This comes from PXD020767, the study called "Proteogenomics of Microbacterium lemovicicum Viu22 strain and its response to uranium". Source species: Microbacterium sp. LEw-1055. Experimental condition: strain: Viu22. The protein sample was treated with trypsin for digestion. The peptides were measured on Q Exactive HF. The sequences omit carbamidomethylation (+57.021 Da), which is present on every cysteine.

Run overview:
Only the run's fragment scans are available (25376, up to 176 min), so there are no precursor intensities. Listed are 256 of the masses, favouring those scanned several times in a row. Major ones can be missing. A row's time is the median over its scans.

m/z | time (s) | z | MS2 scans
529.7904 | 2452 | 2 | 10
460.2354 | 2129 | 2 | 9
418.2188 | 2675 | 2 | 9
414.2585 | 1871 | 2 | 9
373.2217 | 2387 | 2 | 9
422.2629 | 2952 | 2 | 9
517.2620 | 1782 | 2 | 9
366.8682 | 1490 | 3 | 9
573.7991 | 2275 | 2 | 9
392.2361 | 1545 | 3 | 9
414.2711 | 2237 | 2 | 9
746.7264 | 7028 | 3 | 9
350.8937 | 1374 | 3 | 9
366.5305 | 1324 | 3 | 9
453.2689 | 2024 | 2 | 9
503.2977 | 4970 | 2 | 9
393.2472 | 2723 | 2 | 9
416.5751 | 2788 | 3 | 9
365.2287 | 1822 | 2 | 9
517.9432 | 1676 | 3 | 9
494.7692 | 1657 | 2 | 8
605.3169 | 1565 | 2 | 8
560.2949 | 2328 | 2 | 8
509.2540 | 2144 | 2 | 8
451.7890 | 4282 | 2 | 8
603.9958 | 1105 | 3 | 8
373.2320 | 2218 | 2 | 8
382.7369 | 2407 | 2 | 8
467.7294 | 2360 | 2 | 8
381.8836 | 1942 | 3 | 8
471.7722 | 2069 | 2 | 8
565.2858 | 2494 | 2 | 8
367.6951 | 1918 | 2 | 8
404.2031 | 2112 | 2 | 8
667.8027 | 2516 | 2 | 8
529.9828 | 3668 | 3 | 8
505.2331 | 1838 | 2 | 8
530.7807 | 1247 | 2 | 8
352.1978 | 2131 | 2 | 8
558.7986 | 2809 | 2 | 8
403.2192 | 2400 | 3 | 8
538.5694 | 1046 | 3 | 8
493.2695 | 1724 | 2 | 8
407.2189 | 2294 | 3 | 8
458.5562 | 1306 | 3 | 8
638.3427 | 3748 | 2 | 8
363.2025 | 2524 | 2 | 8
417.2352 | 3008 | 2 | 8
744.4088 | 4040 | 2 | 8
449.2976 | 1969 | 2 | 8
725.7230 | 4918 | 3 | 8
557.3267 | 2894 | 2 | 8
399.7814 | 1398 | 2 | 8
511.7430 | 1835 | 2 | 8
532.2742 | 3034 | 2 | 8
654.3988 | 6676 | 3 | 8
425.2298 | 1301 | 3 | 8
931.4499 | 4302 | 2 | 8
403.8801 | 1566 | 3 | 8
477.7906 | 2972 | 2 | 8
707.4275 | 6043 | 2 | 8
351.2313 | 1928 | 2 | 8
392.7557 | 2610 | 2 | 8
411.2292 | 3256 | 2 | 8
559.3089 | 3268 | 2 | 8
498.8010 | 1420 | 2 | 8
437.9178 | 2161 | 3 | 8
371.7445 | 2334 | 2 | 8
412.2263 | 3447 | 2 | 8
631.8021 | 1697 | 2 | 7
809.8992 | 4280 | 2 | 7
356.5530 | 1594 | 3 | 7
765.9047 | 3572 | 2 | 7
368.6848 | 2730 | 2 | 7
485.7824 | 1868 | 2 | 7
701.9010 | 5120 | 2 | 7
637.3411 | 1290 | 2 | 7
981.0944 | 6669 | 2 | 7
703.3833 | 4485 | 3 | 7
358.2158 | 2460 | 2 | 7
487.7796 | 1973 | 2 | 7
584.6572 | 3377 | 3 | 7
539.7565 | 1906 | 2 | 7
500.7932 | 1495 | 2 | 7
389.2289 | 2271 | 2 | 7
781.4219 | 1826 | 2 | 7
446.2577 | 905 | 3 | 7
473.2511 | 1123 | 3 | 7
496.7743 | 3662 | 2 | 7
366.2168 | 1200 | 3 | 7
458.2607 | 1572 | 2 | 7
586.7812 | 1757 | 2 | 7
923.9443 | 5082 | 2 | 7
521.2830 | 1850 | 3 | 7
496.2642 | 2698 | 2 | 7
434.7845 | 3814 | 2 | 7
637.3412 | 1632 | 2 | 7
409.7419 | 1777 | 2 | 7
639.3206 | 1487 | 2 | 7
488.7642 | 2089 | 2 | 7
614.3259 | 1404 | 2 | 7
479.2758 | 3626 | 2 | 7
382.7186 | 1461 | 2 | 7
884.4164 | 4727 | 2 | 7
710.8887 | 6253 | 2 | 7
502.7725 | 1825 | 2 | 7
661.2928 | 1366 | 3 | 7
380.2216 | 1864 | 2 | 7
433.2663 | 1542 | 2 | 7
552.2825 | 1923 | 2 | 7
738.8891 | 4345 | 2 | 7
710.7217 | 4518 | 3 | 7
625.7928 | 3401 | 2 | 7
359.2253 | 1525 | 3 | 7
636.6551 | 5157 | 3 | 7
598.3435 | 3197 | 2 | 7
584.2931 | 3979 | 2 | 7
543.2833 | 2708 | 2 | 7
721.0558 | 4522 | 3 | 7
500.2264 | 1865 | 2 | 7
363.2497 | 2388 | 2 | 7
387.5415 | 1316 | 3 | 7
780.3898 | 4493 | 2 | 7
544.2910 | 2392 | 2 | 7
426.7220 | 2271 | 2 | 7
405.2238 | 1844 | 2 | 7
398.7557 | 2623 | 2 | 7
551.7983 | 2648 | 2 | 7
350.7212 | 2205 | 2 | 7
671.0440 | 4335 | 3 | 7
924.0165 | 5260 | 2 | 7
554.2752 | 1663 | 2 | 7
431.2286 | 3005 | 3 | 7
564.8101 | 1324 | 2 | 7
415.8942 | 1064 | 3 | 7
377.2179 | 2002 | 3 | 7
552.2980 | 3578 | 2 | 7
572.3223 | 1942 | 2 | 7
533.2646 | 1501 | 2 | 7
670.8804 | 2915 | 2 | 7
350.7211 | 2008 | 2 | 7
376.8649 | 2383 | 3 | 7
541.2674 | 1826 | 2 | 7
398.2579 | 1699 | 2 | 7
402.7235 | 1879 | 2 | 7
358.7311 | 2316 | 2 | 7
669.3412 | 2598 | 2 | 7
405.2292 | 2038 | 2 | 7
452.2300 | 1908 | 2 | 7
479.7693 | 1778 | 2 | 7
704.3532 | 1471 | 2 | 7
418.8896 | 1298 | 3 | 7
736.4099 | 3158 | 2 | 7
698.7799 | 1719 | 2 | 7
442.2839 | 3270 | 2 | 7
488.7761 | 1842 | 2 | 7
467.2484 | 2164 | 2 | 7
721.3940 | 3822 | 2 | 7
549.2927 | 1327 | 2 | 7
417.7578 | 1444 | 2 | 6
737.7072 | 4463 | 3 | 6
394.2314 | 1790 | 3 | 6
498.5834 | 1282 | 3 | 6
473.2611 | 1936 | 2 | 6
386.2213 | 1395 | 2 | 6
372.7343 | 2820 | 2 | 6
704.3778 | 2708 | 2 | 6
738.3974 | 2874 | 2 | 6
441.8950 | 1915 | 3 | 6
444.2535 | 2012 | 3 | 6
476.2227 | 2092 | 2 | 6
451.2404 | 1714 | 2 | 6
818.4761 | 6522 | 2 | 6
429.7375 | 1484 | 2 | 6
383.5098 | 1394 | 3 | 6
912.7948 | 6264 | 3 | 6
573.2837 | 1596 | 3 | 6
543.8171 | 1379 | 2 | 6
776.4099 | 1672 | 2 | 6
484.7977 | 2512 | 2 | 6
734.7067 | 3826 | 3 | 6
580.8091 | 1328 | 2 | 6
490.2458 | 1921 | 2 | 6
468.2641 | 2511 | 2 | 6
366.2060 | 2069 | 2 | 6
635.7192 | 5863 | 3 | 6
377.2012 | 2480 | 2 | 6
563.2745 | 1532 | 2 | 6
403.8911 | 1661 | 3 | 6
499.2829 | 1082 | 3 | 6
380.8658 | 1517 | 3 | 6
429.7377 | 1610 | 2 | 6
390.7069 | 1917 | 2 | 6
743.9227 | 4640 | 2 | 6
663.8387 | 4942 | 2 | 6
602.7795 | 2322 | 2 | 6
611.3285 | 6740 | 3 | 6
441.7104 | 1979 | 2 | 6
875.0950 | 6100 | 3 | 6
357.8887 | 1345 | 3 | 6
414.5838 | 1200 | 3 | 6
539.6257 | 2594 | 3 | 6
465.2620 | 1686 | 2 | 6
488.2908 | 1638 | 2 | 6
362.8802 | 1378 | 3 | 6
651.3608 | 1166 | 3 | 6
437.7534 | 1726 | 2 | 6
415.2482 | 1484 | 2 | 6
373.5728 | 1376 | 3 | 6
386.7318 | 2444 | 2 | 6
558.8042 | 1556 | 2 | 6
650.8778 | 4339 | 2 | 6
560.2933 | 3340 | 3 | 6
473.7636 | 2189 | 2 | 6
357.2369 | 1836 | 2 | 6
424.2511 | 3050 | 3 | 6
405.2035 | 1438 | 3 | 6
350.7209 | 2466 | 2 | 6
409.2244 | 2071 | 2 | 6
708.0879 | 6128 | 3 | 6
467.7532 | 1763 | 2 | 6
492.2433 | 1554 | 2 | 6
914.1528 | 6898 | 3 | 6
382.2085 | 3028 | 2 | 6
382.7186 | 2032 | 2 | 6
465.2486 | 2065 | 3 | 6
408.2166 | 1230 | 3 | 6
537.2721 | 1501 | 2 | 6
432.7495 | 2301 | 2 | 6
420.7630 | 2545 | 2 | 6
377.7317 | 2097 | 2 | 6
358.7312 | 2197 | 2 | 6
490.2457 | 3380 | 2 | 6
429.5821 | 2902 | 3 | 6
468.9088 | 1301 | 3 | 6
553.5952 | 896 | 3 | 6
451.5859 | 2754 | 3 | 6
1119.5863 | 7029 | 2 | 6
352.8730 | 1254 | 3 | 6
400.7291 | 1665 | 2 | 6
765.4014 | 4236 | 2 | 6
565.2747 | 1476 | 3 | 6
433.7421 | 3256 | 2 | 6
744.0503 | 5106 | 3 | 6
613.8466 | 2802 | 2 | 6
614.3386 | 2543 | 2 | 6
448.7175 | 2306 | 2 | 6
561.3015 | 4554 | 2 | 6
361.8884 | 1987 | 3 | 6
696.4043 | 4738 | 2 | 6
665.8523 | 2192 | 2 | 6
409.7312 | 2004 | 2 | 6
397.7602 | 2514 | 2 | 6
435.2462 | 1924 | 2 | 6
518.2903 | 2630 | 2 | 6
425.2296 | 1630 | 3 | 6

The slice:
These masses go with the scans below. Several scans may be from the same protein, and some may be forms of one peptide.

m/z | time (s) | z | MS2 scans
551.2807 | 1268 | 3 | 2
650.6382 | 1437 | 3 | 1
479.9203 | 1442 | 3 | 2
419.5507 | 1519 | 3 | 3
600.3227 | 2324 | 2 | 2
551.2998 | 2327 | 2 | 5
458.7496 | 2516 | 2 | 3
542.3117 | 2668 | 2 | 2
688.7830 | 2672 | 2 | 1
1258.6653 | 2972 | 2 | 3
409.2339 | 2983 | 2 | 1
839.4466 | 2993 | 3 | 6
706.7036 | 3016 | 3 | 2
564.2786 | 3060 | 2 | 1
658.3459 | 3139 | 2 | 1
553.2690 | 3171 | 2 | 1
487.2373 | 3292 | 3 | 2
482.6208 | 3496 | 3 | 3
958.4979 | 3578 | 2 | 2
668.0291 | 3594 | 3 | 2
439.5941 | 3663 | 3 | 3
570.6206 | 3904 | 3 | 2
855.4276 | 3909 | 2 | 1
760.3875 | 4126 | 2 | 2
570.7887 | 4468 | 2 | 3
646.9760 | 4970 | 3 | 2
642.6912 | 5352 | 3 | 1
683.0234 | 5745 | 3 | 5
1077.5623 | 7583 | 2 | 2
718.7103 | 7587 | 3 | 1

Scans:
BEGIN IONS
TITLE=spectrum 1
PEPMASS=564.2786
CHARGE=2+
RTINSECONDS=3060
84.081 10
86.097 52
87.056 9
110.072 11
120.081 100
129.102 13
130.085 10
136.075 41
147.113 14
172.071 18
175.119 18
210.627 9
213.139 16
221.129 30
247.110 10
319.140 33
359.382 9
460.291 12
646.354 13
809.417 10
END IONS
Sequence: NGFYADTALR - 0.99
Fragment annotation:
m/z 120.081: imm(F)
m/z 86.097: imm(L/I)
m/z 136.075: imm(Y)
m/z 319.140: b3
m/z 175.119: y1
m/z 172.071: b2
m/z 646.354: y6
m/z 460.291: y4
m/z 809.417: y7
m/z 87.056: a1

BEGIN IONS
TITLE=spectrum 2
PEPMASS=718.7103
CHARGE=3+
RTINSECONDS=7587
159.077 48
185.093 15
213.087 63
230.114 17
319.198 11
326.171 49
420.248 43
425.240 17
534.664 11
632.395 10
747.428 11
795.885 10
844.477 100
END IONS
Sequence: TGAMFASELFGVVPDLVTTAK - 0.90
Fragment annotation:
m/z 844.477: y8
m/z 213.087: int. PD
m/z 326.171: int. PDL
m/z 159.077: b2
m/z 420.248: y4
m/z 425.240: int. VPDL
m/z 230.114: b3
m/z 185.093: int. PD-CO
m/z 747.428: y7
m/z 319.198: y3
m/z 632.395: y6

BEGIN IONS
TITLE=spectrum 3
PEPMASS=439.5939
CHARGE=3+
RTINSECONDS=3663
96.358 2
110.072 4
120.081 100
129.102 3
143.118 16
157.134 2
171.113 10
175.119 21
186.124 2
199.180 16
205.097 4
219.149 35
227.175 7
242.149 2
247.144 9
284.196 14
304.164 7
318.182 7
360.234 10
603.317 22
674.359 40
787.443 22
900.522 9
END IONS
Sequence: VFGIILAGGEGKR - 0.99
Fragment annotation:
m/z 120.081: imm(F)
m/z 674.359: y7
m/z 219.149: a2
m/z 603.317: y6
m/z 787.443: y8
m/z 175.119: y1
m/z 199.180: int. II-CO
m/z 143.118: int. GI-CO
m/z 284.196: int. GII
m/z 171.113: int. GI
m/z 360.234: y3
m/z 247.144: b2
m/z 900.522: y9
m/z 318.182: int. FGI
m/z 304.164: b3
m/z 227.175: int. II
m/z 205.097: int. FG
m/z 186.124: int. GK
m/z 242.149: int. LAG

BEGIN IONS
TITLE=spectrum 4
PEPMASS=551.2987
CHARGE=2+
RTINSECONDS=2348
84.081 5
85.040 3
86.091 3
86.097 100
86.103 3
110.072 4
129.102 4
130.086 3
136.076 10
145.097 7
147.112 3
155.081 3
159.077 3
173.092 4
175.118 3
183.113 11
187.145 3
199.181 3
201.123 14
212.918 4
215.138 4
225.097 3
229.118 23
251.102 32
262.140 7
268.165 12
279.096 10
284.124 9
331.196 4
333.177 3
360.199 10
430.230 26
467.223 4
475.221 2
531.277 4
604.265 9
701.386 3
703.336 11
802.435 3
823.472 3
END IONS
Sequence: ATLLVEDGQR - 0.99
Fragment annotation:
m/z 86.097: imm(L/I)
m/z 229.118: int. VE
m/z 201.123: int. VE-CO
m/z 268.165: b3-H2O
m/z 703.336: y6
m/z 360.199: y3
m/z 604.265: y5
m/z 145.097: a2
m/z 173.092: b2
m/z 215.138: int. TL
m/z 187.145: int. TL-CO
m/z 175.118: y1
m/z 155.081: b2-H2O
m/z 475.221: y4

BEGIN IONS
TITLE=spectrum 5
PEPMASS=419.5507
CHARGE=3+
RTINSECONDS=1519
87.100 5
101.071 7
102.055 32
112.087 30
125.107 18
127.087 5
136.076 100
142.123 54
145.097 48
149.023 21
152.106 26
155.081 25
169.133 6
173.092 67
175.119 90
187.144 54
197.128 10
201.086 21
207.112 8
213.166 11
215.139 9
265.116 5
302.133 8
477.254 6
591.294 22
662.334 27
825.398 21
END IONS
Sequence: no reliable match

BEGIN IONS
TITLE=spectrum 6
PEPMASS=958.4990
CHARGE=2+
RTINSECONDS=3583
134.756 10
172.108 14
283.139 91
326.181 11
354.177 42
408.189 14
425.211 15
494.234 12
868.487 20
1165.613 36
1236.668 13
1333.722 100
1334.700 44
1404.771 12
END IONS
Sequence: SAPGQAAPAPAEPTPADLVR - 0.90
Fragment annotation:
m/z 1333.722: y13
m/z 354.177: int. APGQ
m/z 1165.613: y11
m/z 868.487: y8
m/z 1236.668: y12
m/z 494.234: b6-H2O
m/z 1404.771: y14

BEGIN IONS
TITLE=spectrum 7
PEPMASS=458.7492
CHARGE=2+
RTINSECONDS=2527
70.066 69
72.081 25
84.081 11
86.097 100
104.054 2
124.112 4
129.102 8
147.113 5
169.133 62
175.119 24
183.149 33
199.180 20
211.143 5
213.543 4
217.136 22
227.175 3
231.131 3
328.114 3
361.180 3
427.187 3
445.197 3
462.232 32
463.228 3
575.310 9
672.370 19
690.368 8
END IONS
Sequence: LMPLTADR - 0.99
Fragment annotation:
m/z 86.097: imm(L/I)
m/z 70.066: imm(P)
m/z 183.149: int. PL-CO
m/z 462.232: y4
m/z 175.119: y1
m/z 217.136: a2
m/z 672.370: y6
m/z 575.310: y5
m/z 211.143: int. PL
m/z 445.197: y4-NH3
m/z 361.180: y3
m/z 104.054: imm(M)

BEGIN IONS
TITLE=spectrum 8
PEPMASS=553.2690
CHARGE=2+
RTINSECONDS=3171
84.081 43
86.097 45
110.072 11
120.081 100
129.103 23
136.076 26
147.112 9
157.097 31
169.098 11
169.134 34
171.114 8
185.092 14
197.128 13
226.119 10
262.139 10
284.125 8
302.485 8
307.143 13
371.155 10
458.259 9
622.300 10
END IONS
Sequence: SPADLPAFCK - 0.99
Fragment annotation:
m/z 120.081: imm(F)
m/z 86.097: imm(L/I)
m/z 84.081: imm(K-NH3)
m/z 157.097: a2
m/z 129.103: y1-H2O
m/z 185.092: b2
m/z 307.143: y2
m/z 169.098: int. PA
m/z 622.300: y5
m/z 371.155: b4
m/z 147.112: y1
m/z 284.125: int. PAD

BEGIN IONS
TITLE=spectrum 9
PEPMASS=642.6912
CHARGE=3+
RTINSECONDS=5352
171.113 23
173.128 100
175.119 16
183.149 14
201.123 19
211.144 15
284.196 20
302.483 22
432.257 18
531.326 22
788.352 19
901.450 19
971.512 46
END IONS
Sequence: TVTVGSVPLTPDEVVSVAR - 0.90
Fragment annotation:
m/z 173.128: a2
m/z 971.512: y9
m/z 171.113: int. VA
m/z 531.326: y5
m/z 201.123: b2
m/z 432.257: y4
m/z 175.119: y1
m/z 211.144: int. PL
m/z 183.149: int. PL-CO

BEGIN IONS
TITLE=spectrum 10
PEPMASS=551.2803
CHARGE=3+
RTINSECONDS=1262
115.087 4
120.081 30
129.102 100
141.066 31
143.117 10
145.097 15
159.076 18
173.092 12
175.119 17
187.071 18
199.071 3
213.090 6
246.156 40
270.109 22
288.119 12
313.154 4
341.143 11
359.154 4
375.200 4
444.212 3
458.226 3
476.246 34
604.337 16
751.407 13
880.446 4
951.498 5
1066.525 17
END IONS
Sequence: ADTAVKDAEFKTEAR - 0.99
Fragment annotation:
m/z 246.156: y2
m/z 476.246: y4
m/z 120.081: imm(F)
m/z 270.109: b3-H2O
m/z 159.076: a2
m/z 187.071: b2
m/z 175.119: y1
m/z 1066.525: y9
m/z 604.337: y5
m/z 145.097: int. TA-CO
m/z 751.407: y6
m/z 173.092: int. TA
m/z 288.119: b3
m/z 341.143: b4-H2O
m/z 951.498: y8
m/z 359.154: b4
m/z 375.200: y3
m/z 880.446: y7
m/z 458.226: b5

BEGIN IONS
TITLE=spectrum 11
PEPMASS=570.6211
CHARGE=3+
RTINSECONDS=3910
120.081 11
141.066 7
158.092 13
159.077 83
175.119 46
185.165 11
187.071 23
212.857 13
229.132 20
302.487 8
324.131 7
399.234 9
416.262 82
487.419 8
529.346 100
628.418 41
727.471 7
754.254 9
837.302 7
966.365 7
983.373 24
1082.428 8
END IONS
Sequence: DAEDDHATQVVLGIAR - 0.90
Fragment annotation:
m/z 529.346: y5
m/z 159.077: a2
m/z 416.262: y4
m/z 175.119: y1
m/z 628.418: y6
m/z 983.373: b9
m/z 187.071: b2
m/z 229.132: y2-NH3
m/z 158.092: y1-NH3
m/z 399.234: y4-NH3
m/z 324.131: int. DHA
m/z 837.302: b8-H2O

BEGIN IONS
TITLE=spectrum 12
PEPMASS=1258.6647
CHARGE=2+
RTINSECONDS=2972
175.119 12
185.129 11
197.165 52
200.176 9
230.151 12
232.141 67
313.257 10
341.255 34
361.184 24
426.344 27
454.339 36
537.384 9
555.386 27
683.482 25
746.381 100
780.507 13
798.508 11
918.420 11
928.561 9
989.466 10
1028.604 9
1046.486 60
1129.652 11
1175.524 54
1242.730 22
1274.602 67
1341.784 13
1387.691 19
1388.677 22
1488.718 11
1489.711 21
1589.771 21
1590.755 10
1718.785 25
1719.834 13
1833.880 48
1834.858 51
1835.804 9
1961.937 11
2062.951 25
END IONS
Sequence: KVIITKDETTIVEGAGDSGQIEGR - 0.99
Fragment annotation:
m/z 746.381: y7
m/z 232.141: y2
m/z 1274.602: y13
m/z 1046.486: y11
m/z 1175.524: y12
m/z 454.339: b4
m/z 341.255: b3
m/z 426.344: a4
m/z 555.386: b5
m/z 683.482: b6
m/z 361.184: y3
m/z 1242.730: b11
m/z 1589.771: y16
m/z 1387.691: y14
m/z 780.507: b7-H2O
m/z 1341.784: b12
m/z 175.119: y1
m/z 230.151: int. TK
m/z 918.420: y9
m/z 1488.718: y15
m/z 1961.937: y19
m/z 798.508: b7
m/z 1129.652: b10
m/z 313.257: a3
m/z 989.466: y10
m/z 1028.604: b9
m/z 200.176: a2
m/z 537.384: b5-H2O

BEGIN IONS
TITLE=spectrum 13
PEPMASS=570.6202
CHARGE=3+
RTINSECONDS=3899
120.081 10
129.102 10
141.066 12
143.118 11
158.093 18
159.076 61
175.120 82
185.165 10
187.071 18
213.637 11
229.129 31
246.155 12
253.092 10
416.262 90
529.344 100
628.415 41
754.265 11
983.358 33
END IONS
Same precursor as scan 11 and at about the same time. Recurring here: that scan's b2, b9, y1, y4, y5 and y6.
Sequence: DAEDDHATQVVLGIAR - 0.99
Fragment annotation:
m/z 529.344: y5
m/z 416.262: y4
m/z 175.120: y1
m/z 159.076: a2
m/z 628.415: y6
m/z 983.358: b9
m/z 229.129: y2-NH3
m/z 158.093: y1-NH3
m/z 187.071: b2
m/z 246.155: y2
m/z 754.265: b7
m/z 253.092: int. DH

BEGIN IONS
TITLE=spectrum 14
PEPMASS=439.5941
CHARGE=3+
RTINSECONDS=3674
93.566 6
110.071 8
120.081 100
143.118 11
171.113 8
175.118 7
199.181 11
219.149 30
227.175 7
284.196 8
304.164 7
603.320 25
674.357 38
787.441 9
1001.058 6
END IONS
The same precursor as scan 3 and at about the same time. Recurring here: that scan's b3, y1, y6, y7 and y8.
Sequence: VFGIILAGGEGKR - 0.85; alternatively IFGIVLAGGEGKR - 0.05
The evidence is split between these peptides.
Fragment annotation, taking the likeliest candidate:
m/z 120.081: imm(F)
m/z 674.357: y7
m/z 219.149: a2
m/z 603.320: y6
m/z 143.118: int. GI-CO
m/z 199.181: int. II-CO
m/z 787.441: y8
m/z 171.113: int. GI
m/z 284.196: int. GII
m/z 304.164: b3
m/z 175.118: y1
m/z 227.175: int. II

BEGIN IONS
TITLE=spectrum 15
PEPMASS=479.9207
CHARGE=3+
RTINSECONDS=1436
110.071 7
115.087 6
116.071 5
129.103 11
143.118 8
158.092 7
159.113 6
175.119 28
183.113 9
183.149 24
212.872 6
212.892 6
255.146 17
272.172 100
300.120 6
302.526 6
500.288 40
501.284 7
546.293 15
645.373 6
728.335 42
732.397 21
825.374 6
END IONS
Sequence: SGQRPSDPIVEPR - 0.90
Fragment annotation:
m/z 272.172: y2
m/z 728.335: b7
m/z 500.288: y4
m/z 175.119: y1
m/z 255.146: y2-NH3
m/z 158.092: y1-NH3
m/z 825.374: b8
m/z 300.120: int. PSD

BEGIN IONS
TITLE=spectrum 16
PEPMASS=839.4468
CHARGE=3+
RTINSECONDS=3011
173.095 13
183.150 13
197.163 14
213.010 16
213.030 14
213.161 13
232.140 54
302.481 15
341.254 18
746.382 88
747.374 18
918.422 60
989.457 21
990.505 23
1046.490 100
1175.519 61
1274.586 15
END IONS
The same neutral mass as scan 12, in a different charge state. Shared peaks include that scan's b3, y2, y7, y9, y10, y11, y12 and y13.
Sequence: KVIITKDETTIVEGAGDSGQIEGR - 0.90
Fragment annotation:
m/z 1046.490: y11
m/z 746.382: y7
m/z 1175.519: y12
m/z 918.422: y9
m/z 232.140: y2
m/z 989.457: y10
m/z 341.254: b3
m/z 1274.586: y13
m/z 213.161: int. VI

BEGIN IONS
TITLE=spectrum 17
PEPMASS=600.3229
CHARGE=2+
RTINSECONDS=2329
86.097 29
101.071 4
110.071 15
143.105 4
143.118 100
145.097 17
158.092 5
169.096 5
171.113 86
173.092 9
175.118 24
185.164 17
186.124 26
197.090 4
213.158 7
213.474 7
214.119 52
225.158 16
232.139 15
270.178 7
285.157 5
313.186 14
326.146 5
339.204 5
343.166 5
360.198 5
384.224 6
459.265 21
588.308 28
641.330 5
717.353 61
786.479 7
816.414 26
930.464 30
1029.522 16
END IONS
Sequence: AVVNVEEVQGR - 0.99
Fragment annotation:
m/z 143.118: a2
m/z 171.113: b2
m/z 717.353: y6
m/z 214.119: int. VN
m/z 930.464: y8
m/z 588.308: y5
m/z 816.414: y7
m/z 186.124: int. VN-CO
m/z 175.118: y1
m/z 459.265: y4
m/z 1029.522: y9
m/z 232.139: y2
m/z 313.186: int. VVN
m/z 270.178: b3
m/z 384.224: b4
m/z 360.198: y3
m/z 285.157: int. VQG
m/z 343.166: y3-NH3
m/z 158.092: y1-NH3
m/z 101.071: imm(Q)

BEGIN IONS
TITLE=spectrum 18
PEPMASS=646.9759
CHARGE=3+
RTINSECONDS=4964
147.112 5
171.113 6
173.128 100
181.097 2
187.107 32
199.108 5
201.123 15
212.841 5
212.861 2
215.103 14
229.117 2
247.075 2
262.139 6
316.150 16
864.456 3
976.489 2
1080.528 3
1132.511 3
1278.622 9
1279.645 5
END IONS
Sequence: SIDVMDPTSELGRFEDK - 0.90
Fragment annotation:
m/z 173.128: a2
m/z 187.107: int. DV-CO
m/z 316.150: b3
m/z 201.123: b2
m/z 215.103: int. DV
m/z 1278.622: y11
m/z 262.139: y2
m/z 171.113: int. LG
m/z 147.112: y1
m/z 199.108: int. PT
m/z 1080.528: y9
m/z 864.456: y7
m/z 247.075: int. MD
m/z 229.117: int. ID
m/z 181.097: int. PT-H2O

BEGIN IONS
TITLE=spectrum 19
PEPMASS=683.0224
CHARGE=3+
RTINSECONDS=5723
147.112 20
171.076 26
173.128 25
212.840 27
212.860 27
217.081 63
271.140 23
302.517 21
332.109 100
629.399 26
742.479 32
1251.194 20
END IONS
Sequence: TDDVAGDGTTTATVLAQALVK - 0.90
Fragment annotation:
m/z 332.109: b3
m/z 217.081: b2
m/z 742.479: y7
m/z 629.399: y6
m/z 271.140: int. AQA
m/z 147.112: y1

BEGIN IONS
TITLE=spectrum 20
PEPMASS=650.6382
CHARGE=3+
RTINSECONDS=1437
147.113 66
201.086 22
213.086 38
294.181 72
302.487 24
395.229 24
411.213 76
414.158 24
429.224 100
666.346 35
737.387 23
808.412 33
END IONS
Sequence: KYHPDSNQGDAAAEATFK - 0.90
Fragment annotation:
m/z 429.224: b3
m/z 411.213: b3-H2O
m/z 294.181: y2
m/z 147.113: y1
m/z 213.086: int. PD
m/z 666.346: y6
m/z 808.412: y8
m/z 395.229: y3
m/z 737.387: y7
m/z 201.086: int. AE

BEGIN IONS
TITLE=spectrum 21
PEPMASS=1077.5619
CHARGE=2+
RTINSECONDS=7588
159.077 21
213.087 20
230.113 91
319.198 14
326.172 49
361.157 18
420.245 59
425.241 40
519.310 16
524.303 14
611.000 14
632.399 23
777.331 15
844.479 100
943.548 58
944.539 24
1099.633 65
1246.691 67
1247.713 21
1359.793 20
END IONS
The same neutral mass as scan 2, at another charge and at about the same time. The peaks in common include scan 2's b2, b3, y3, y4, y6 and y8.
Sequence: TGAMFASELFGVVPDLVTTAK - 0.99
Fragment annotation:
m/z 844.479: y8
m/z 230.113: b3
m/z 1246.691: y12
m/z 1099.633: y11
m/z 420.245: y4
m/z 943.548: y9
m/z 326.172: int. PDL
m/z 425.241: int. VPDL
m/z 632.399: y6
m/z 159.077: b2
m/z 213.087: int. PD
m/z 1359.793: y13
m/z 361.157: b4
m/z 519.310: y5
m/z 777.331: b8-H2O
m/z 319.198: y3

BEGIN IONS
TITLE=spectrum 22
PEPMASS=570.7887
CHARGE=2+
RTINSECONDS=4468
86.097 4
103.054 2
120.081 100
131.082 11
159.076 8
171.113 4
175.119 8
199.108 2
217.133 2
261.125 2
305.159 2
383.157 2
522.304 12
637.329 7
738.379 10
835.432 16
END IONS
Sequence: SAFPTDSIFR - 0.99
Fragment annotation:
m/z 120.081: imm(F)
m/z 835.432: y7
m/z 522.304: y4
m/z 131.082: a2
m/z 738.379: y6
m/z 159.076: b2
m/z 175.119: y1
m/z 637.329: y5
m/z 86.097: imm(L/I)
m/z 171.113: int. PT-CO
m/z 305.159: y2-NH3
m/z 199.108: int. PT

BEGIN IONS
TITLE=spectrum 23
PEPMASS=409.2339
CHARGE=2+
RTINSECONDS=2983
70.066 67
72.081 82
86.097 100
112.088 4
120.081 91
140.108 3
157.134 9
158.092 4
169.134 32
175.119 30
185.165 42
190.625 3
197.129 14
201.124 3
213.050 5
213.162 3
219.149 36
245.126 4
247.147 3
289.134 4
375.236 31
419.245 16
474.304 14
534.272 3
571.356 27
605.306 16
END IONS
Sequence: LVADLMR - 0.95
Fragment annotation:
m/z 86.097: imm(L/I)
m/z 72.081: imm(V)
m/z 185.165: a2
m/z 175.119: y1
m/z 605.306: y5
m/z 419.245: y3
m/z 158.092: y1-NH3
m/z 112.088: imm(R-NH3)
m/z 289.134: y2-NH3
m/z 534.272: y4
m/z 213.162: b2

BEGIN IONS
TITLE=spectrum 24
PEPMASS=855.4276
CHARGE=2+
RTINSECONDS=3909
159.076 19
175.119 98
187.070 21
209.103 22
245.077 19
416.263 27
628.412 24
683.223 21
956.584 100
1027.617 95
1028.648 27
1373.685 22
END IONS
Same neutral mass as scan 11, at another charge and at about the same time. The peaks in common include scan 11's b2, y1, y4 and y6.
Sequence: DAEDDHATQVVLGIAR - 0.90
Fragment annotation:
m/z 956.584: y9
m/z 175.119: y1
m/z 1027.617: y10
m/z 416.263: y4
m/z 628.412: y6
m/z 209.103: int. HA
m/z 187.070: b2
m/z 683.223: b6
m/z 159.076: a2
m/z 245.077: int. ED

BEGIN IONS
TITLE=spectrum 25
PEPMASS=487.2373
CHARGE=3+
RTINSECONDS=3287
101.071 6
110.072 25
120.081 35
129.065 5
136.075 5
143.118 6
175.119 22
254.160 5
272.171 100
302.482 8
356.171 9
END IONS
Sequence: FAHVFLDGADDPR - 0.90
Fragment annotation:
m/z 272.171: y2
m/z 120.081: imm(F)
m/z 110.072: imm(H)
m/z 175.119: y1
m/z 356.171: b3
m/z 101.071: int. GA-CO
m/z 129.065: int. GA
m/z 254.160: y2-H2O

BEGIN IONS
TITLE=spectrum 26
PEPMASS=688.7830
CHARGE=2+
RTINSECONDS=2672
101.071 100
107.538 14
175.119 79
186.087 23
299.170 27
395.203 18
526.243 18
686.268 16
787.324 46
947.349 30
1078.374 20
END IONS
Sequence: LGQMCTCMGYR - 0.99
Fragment annotation:
m/z 101.071: imm(Q)
m/z 175.119: y1
m/z 787.324: y6
m/z 947.349: y7
m/z 299.170: b3
m/z 186.087: int. GQ
m/z 1078.374: y8
m/z 526.243: y4
m/z 395.203: y3
m/z 686.268: y5

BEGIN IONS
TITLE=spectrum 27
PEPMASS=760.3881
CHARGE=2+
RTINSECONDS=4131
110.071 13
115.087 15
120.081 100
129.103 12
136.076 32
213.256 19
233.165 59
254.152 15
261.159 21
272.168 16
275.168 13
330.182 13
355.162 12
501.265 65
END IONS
Sequence: FLSALEGVSDPEQK - 0.60
Fragment annotation:
m/z 120.081: imm(F)
m/z 501.265: y4
m/z 233.165: a2
m/z 261.159: b2
m/z 275.168: y2
m/z 330.182: b3-H2O
m/z 355.162: int. PEQ
m/z 129.103: y1-H2O

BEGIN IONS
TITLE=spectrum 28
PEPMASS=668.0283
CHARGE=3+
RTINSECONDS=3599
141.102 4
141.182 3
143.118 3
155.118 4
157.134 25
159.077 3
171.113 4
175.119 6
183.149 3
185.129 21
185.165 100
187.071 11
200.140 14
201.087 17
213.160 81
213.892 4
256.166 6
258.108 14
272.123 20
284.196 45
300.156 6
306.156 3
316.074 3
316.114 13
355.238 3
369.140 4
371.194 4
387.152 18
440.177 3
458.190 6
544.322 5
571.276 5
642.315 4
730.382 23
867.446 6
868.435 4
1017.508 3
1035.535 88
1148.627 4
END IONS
Sequence: IVALADAEALPAHGEAVQAR - 0.90
Fragment annotation:
m/z 185.165: a2
m/z 1035.535: y10
m/z 213.160: b2
m/z 284.196: b3
m/z 157.134: int. AL-CO
m/z 730.382: y7
m/z 185.129: int. AL
m/z 272.123: int. AEA
m/z 387.152: int. ADAE
m/z 201.087: int. AE
m/z 258.108: int. ADA
m/z 316.114: int. DAE
m/z 187.071: int. AD
m/z 300.156: int. LAD
m/z 867.446: y8
m/z 175.119: y1
m/z 256.166: int. ALA
m/z 544.322: y5
m/z 371.194: int. ALAD
m/z 1148.627: y11
m/z 171.113: int. VA
m/z 306.156: int. PAH
m/z 159.077: int. AD-CO
m/z 143.118: int. VA-CO

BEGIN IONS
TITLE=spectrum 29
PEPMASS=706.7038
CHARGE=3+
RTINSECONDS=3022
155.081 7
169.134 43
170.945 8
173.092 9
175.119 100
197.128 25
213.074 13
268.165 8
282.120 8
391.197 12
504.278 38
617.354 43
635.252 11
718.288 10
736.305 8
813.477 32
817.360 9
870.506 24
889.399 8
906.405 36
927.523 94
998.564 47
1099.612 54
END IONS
Sequence: GSHSEHTVAITAGGPVILTDR - 0.99
Fragment annotation:
m/z 175.119: y1
m/z 927.523: y9
m/z 1099.612: y11
m/z 998.564: y10
m/z 617.354: y5
m/z 169.134: int. PV-CO
m/z 504.278: y4
m/z 906.405: b9
m/z 813.477: y7
m/z 197.128: int. PV
m/z 870.506: y8
m/z 391.197: y3
m/z 635.252: b6
m/z 718.288: b7-H2O
m/z 173.092: int. TA
m/z 817.360: b8-H2O
m/z 736.305: b7
m/z 282.120: b3
m/z 155.081: int. GP

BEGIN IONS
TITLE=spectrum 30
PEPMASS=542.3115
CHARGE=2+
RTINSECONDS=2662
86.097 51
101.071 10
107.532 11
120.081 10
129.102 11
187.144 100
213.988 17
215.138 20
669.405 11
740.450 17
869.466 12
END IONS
Sequence: TLEAGPQLVR - 0.90
Fragment annotation:
m/z 187.144: a2
m/z 86.097: imm(L/I)
m/z 215.138: b2
m/z 740.450: y7
m/z 669.405: y6
m/z 101.071: imm(Q)

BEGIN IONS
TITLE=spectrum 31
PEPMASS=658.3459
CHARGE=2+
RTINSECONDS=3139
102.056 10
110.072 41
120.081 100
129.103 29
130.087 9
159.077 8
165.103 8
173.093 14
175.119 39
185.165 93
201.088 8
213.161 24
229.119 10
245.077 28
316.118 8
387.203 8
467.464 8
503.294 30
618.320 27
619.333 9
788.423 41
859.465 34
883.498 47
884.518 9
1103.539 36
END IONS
Sequence: VLDEAGIDASAVR - 0.99
Fragment annotation:
m/z 185.165: a2
m/z 788.423: y8
m/z 175.119: y1
m/z 1103.539: y11
m/z 859.465: y9
m/z 503.294: y5
m/z 245.077: int. DE
m/z 618.320: y6
m/z 213.161: b2
m/z 173.093: int. EA-CO
m/z 229.119: int. LD
m/z 102.056: imm(E)
m/z 159.077: int. AS
m/z 201.088: int. EA

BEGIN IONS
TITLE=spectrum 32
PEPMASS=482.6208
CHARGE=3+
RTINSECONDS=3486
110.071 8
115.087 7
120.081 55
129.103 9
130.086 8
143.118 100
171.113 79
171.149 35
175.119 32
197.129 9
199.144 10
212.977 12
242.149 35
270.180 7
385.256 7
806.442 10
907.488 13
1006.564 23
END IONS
Sequence: VAAVVVTFNRLEK - 0.90
Fragment annotation:
m/z 143.118: a2
m/z 171.113: b2
m/z 120.081: imm(F)
m/z 242.149: b3
m/z 171.149: int. VV-CO
m/z 1006.564: y8
m/z 907.488: y7
m/z 199.144: int. VV
m/z 806.442: y6
m/z 129.103: y1-H2O
m/z 130.086: y1-NH3
m/z 270.180: int. AVV

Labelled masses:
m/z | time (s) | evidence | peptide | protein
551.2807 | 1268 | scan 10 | ADTAVKDAEFKTEAR | -
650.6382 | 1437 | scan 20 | KYHPDSNQGDAAAEATFK | -
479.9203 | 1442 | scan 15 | SGQRPSDPIVEPR | -
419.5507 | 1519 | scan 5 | unlabelled | -
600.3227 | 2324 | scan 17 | AVVNVEEVQGR | -
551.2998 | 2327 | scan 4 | ATLLVEDGQR | -
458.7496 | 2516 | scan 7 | LMPLTADR | glgC
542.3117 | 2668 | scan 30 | TLEAGPQLVR | -
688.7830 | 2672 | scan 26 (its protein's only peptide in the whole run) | LGQMCTCMGYR | Hypothetical luciferase-like monooxygenase (A0A4Y3QNZ2) (rests on one peptide)
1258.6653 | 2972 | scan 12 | KVIITKDETTIVEGAGDSGQIEGR | -
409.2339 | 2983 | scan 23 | LVADLMR | -
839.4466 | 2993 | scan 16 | KVIITKDETTIVEGAGDSGQIEGR | -
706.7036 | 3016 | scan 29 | GSHSEHTVAITAGGPVILTDR | -
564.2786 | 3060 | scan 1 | NGFYADTALR | -
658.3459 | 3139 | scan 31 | VLDEAGIDASAVR | -
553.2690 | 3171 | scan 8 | SPADLPAFCK | -
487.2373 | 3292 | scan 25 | FAHVFLDGADDPR | -
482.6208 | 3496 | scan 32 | VAAVVVTFNRLEK | -
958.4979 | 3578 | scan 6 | SAPGQAAPAPAEPTPADLVR | -
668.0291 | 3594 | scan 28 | IVALADAEALPAHGEAVQAR | -
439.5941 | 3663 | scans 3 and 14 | VFGIILAGGEGKR | glgC
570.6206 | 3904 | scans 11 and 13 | DAEDDHATQVVLGIAR | -
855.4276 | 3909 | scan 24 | DAEDDHATQVVLGIAR | -
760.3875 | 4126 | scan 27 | FLSALEGVSDPEQK (uncertain) | -
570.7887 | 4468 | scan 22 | SAFPTDSIFR | -
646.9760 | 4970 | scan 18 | SIDVMDPTSELGRFEDK | -
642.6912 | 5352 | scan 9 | TVTVGSVPLTPDEVVSVAR | -
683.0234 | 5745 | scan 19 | TDDVAGDGTTTATVLAQALVK | -
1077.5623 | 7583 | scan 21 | TGAMFASELFGVVPDLVTTAK | -
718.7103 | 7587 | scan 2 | TGAMFASELFGVVPDLVTTAK | -

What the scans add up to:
- Scans 3, 7 and 14: 2 peptides of Glucose-1-phosphate adenylyltransferase (glgC, A0A2T7WLQ3, Microbacterium testaceum). These scans cover residues 7-27 of its 414 residues.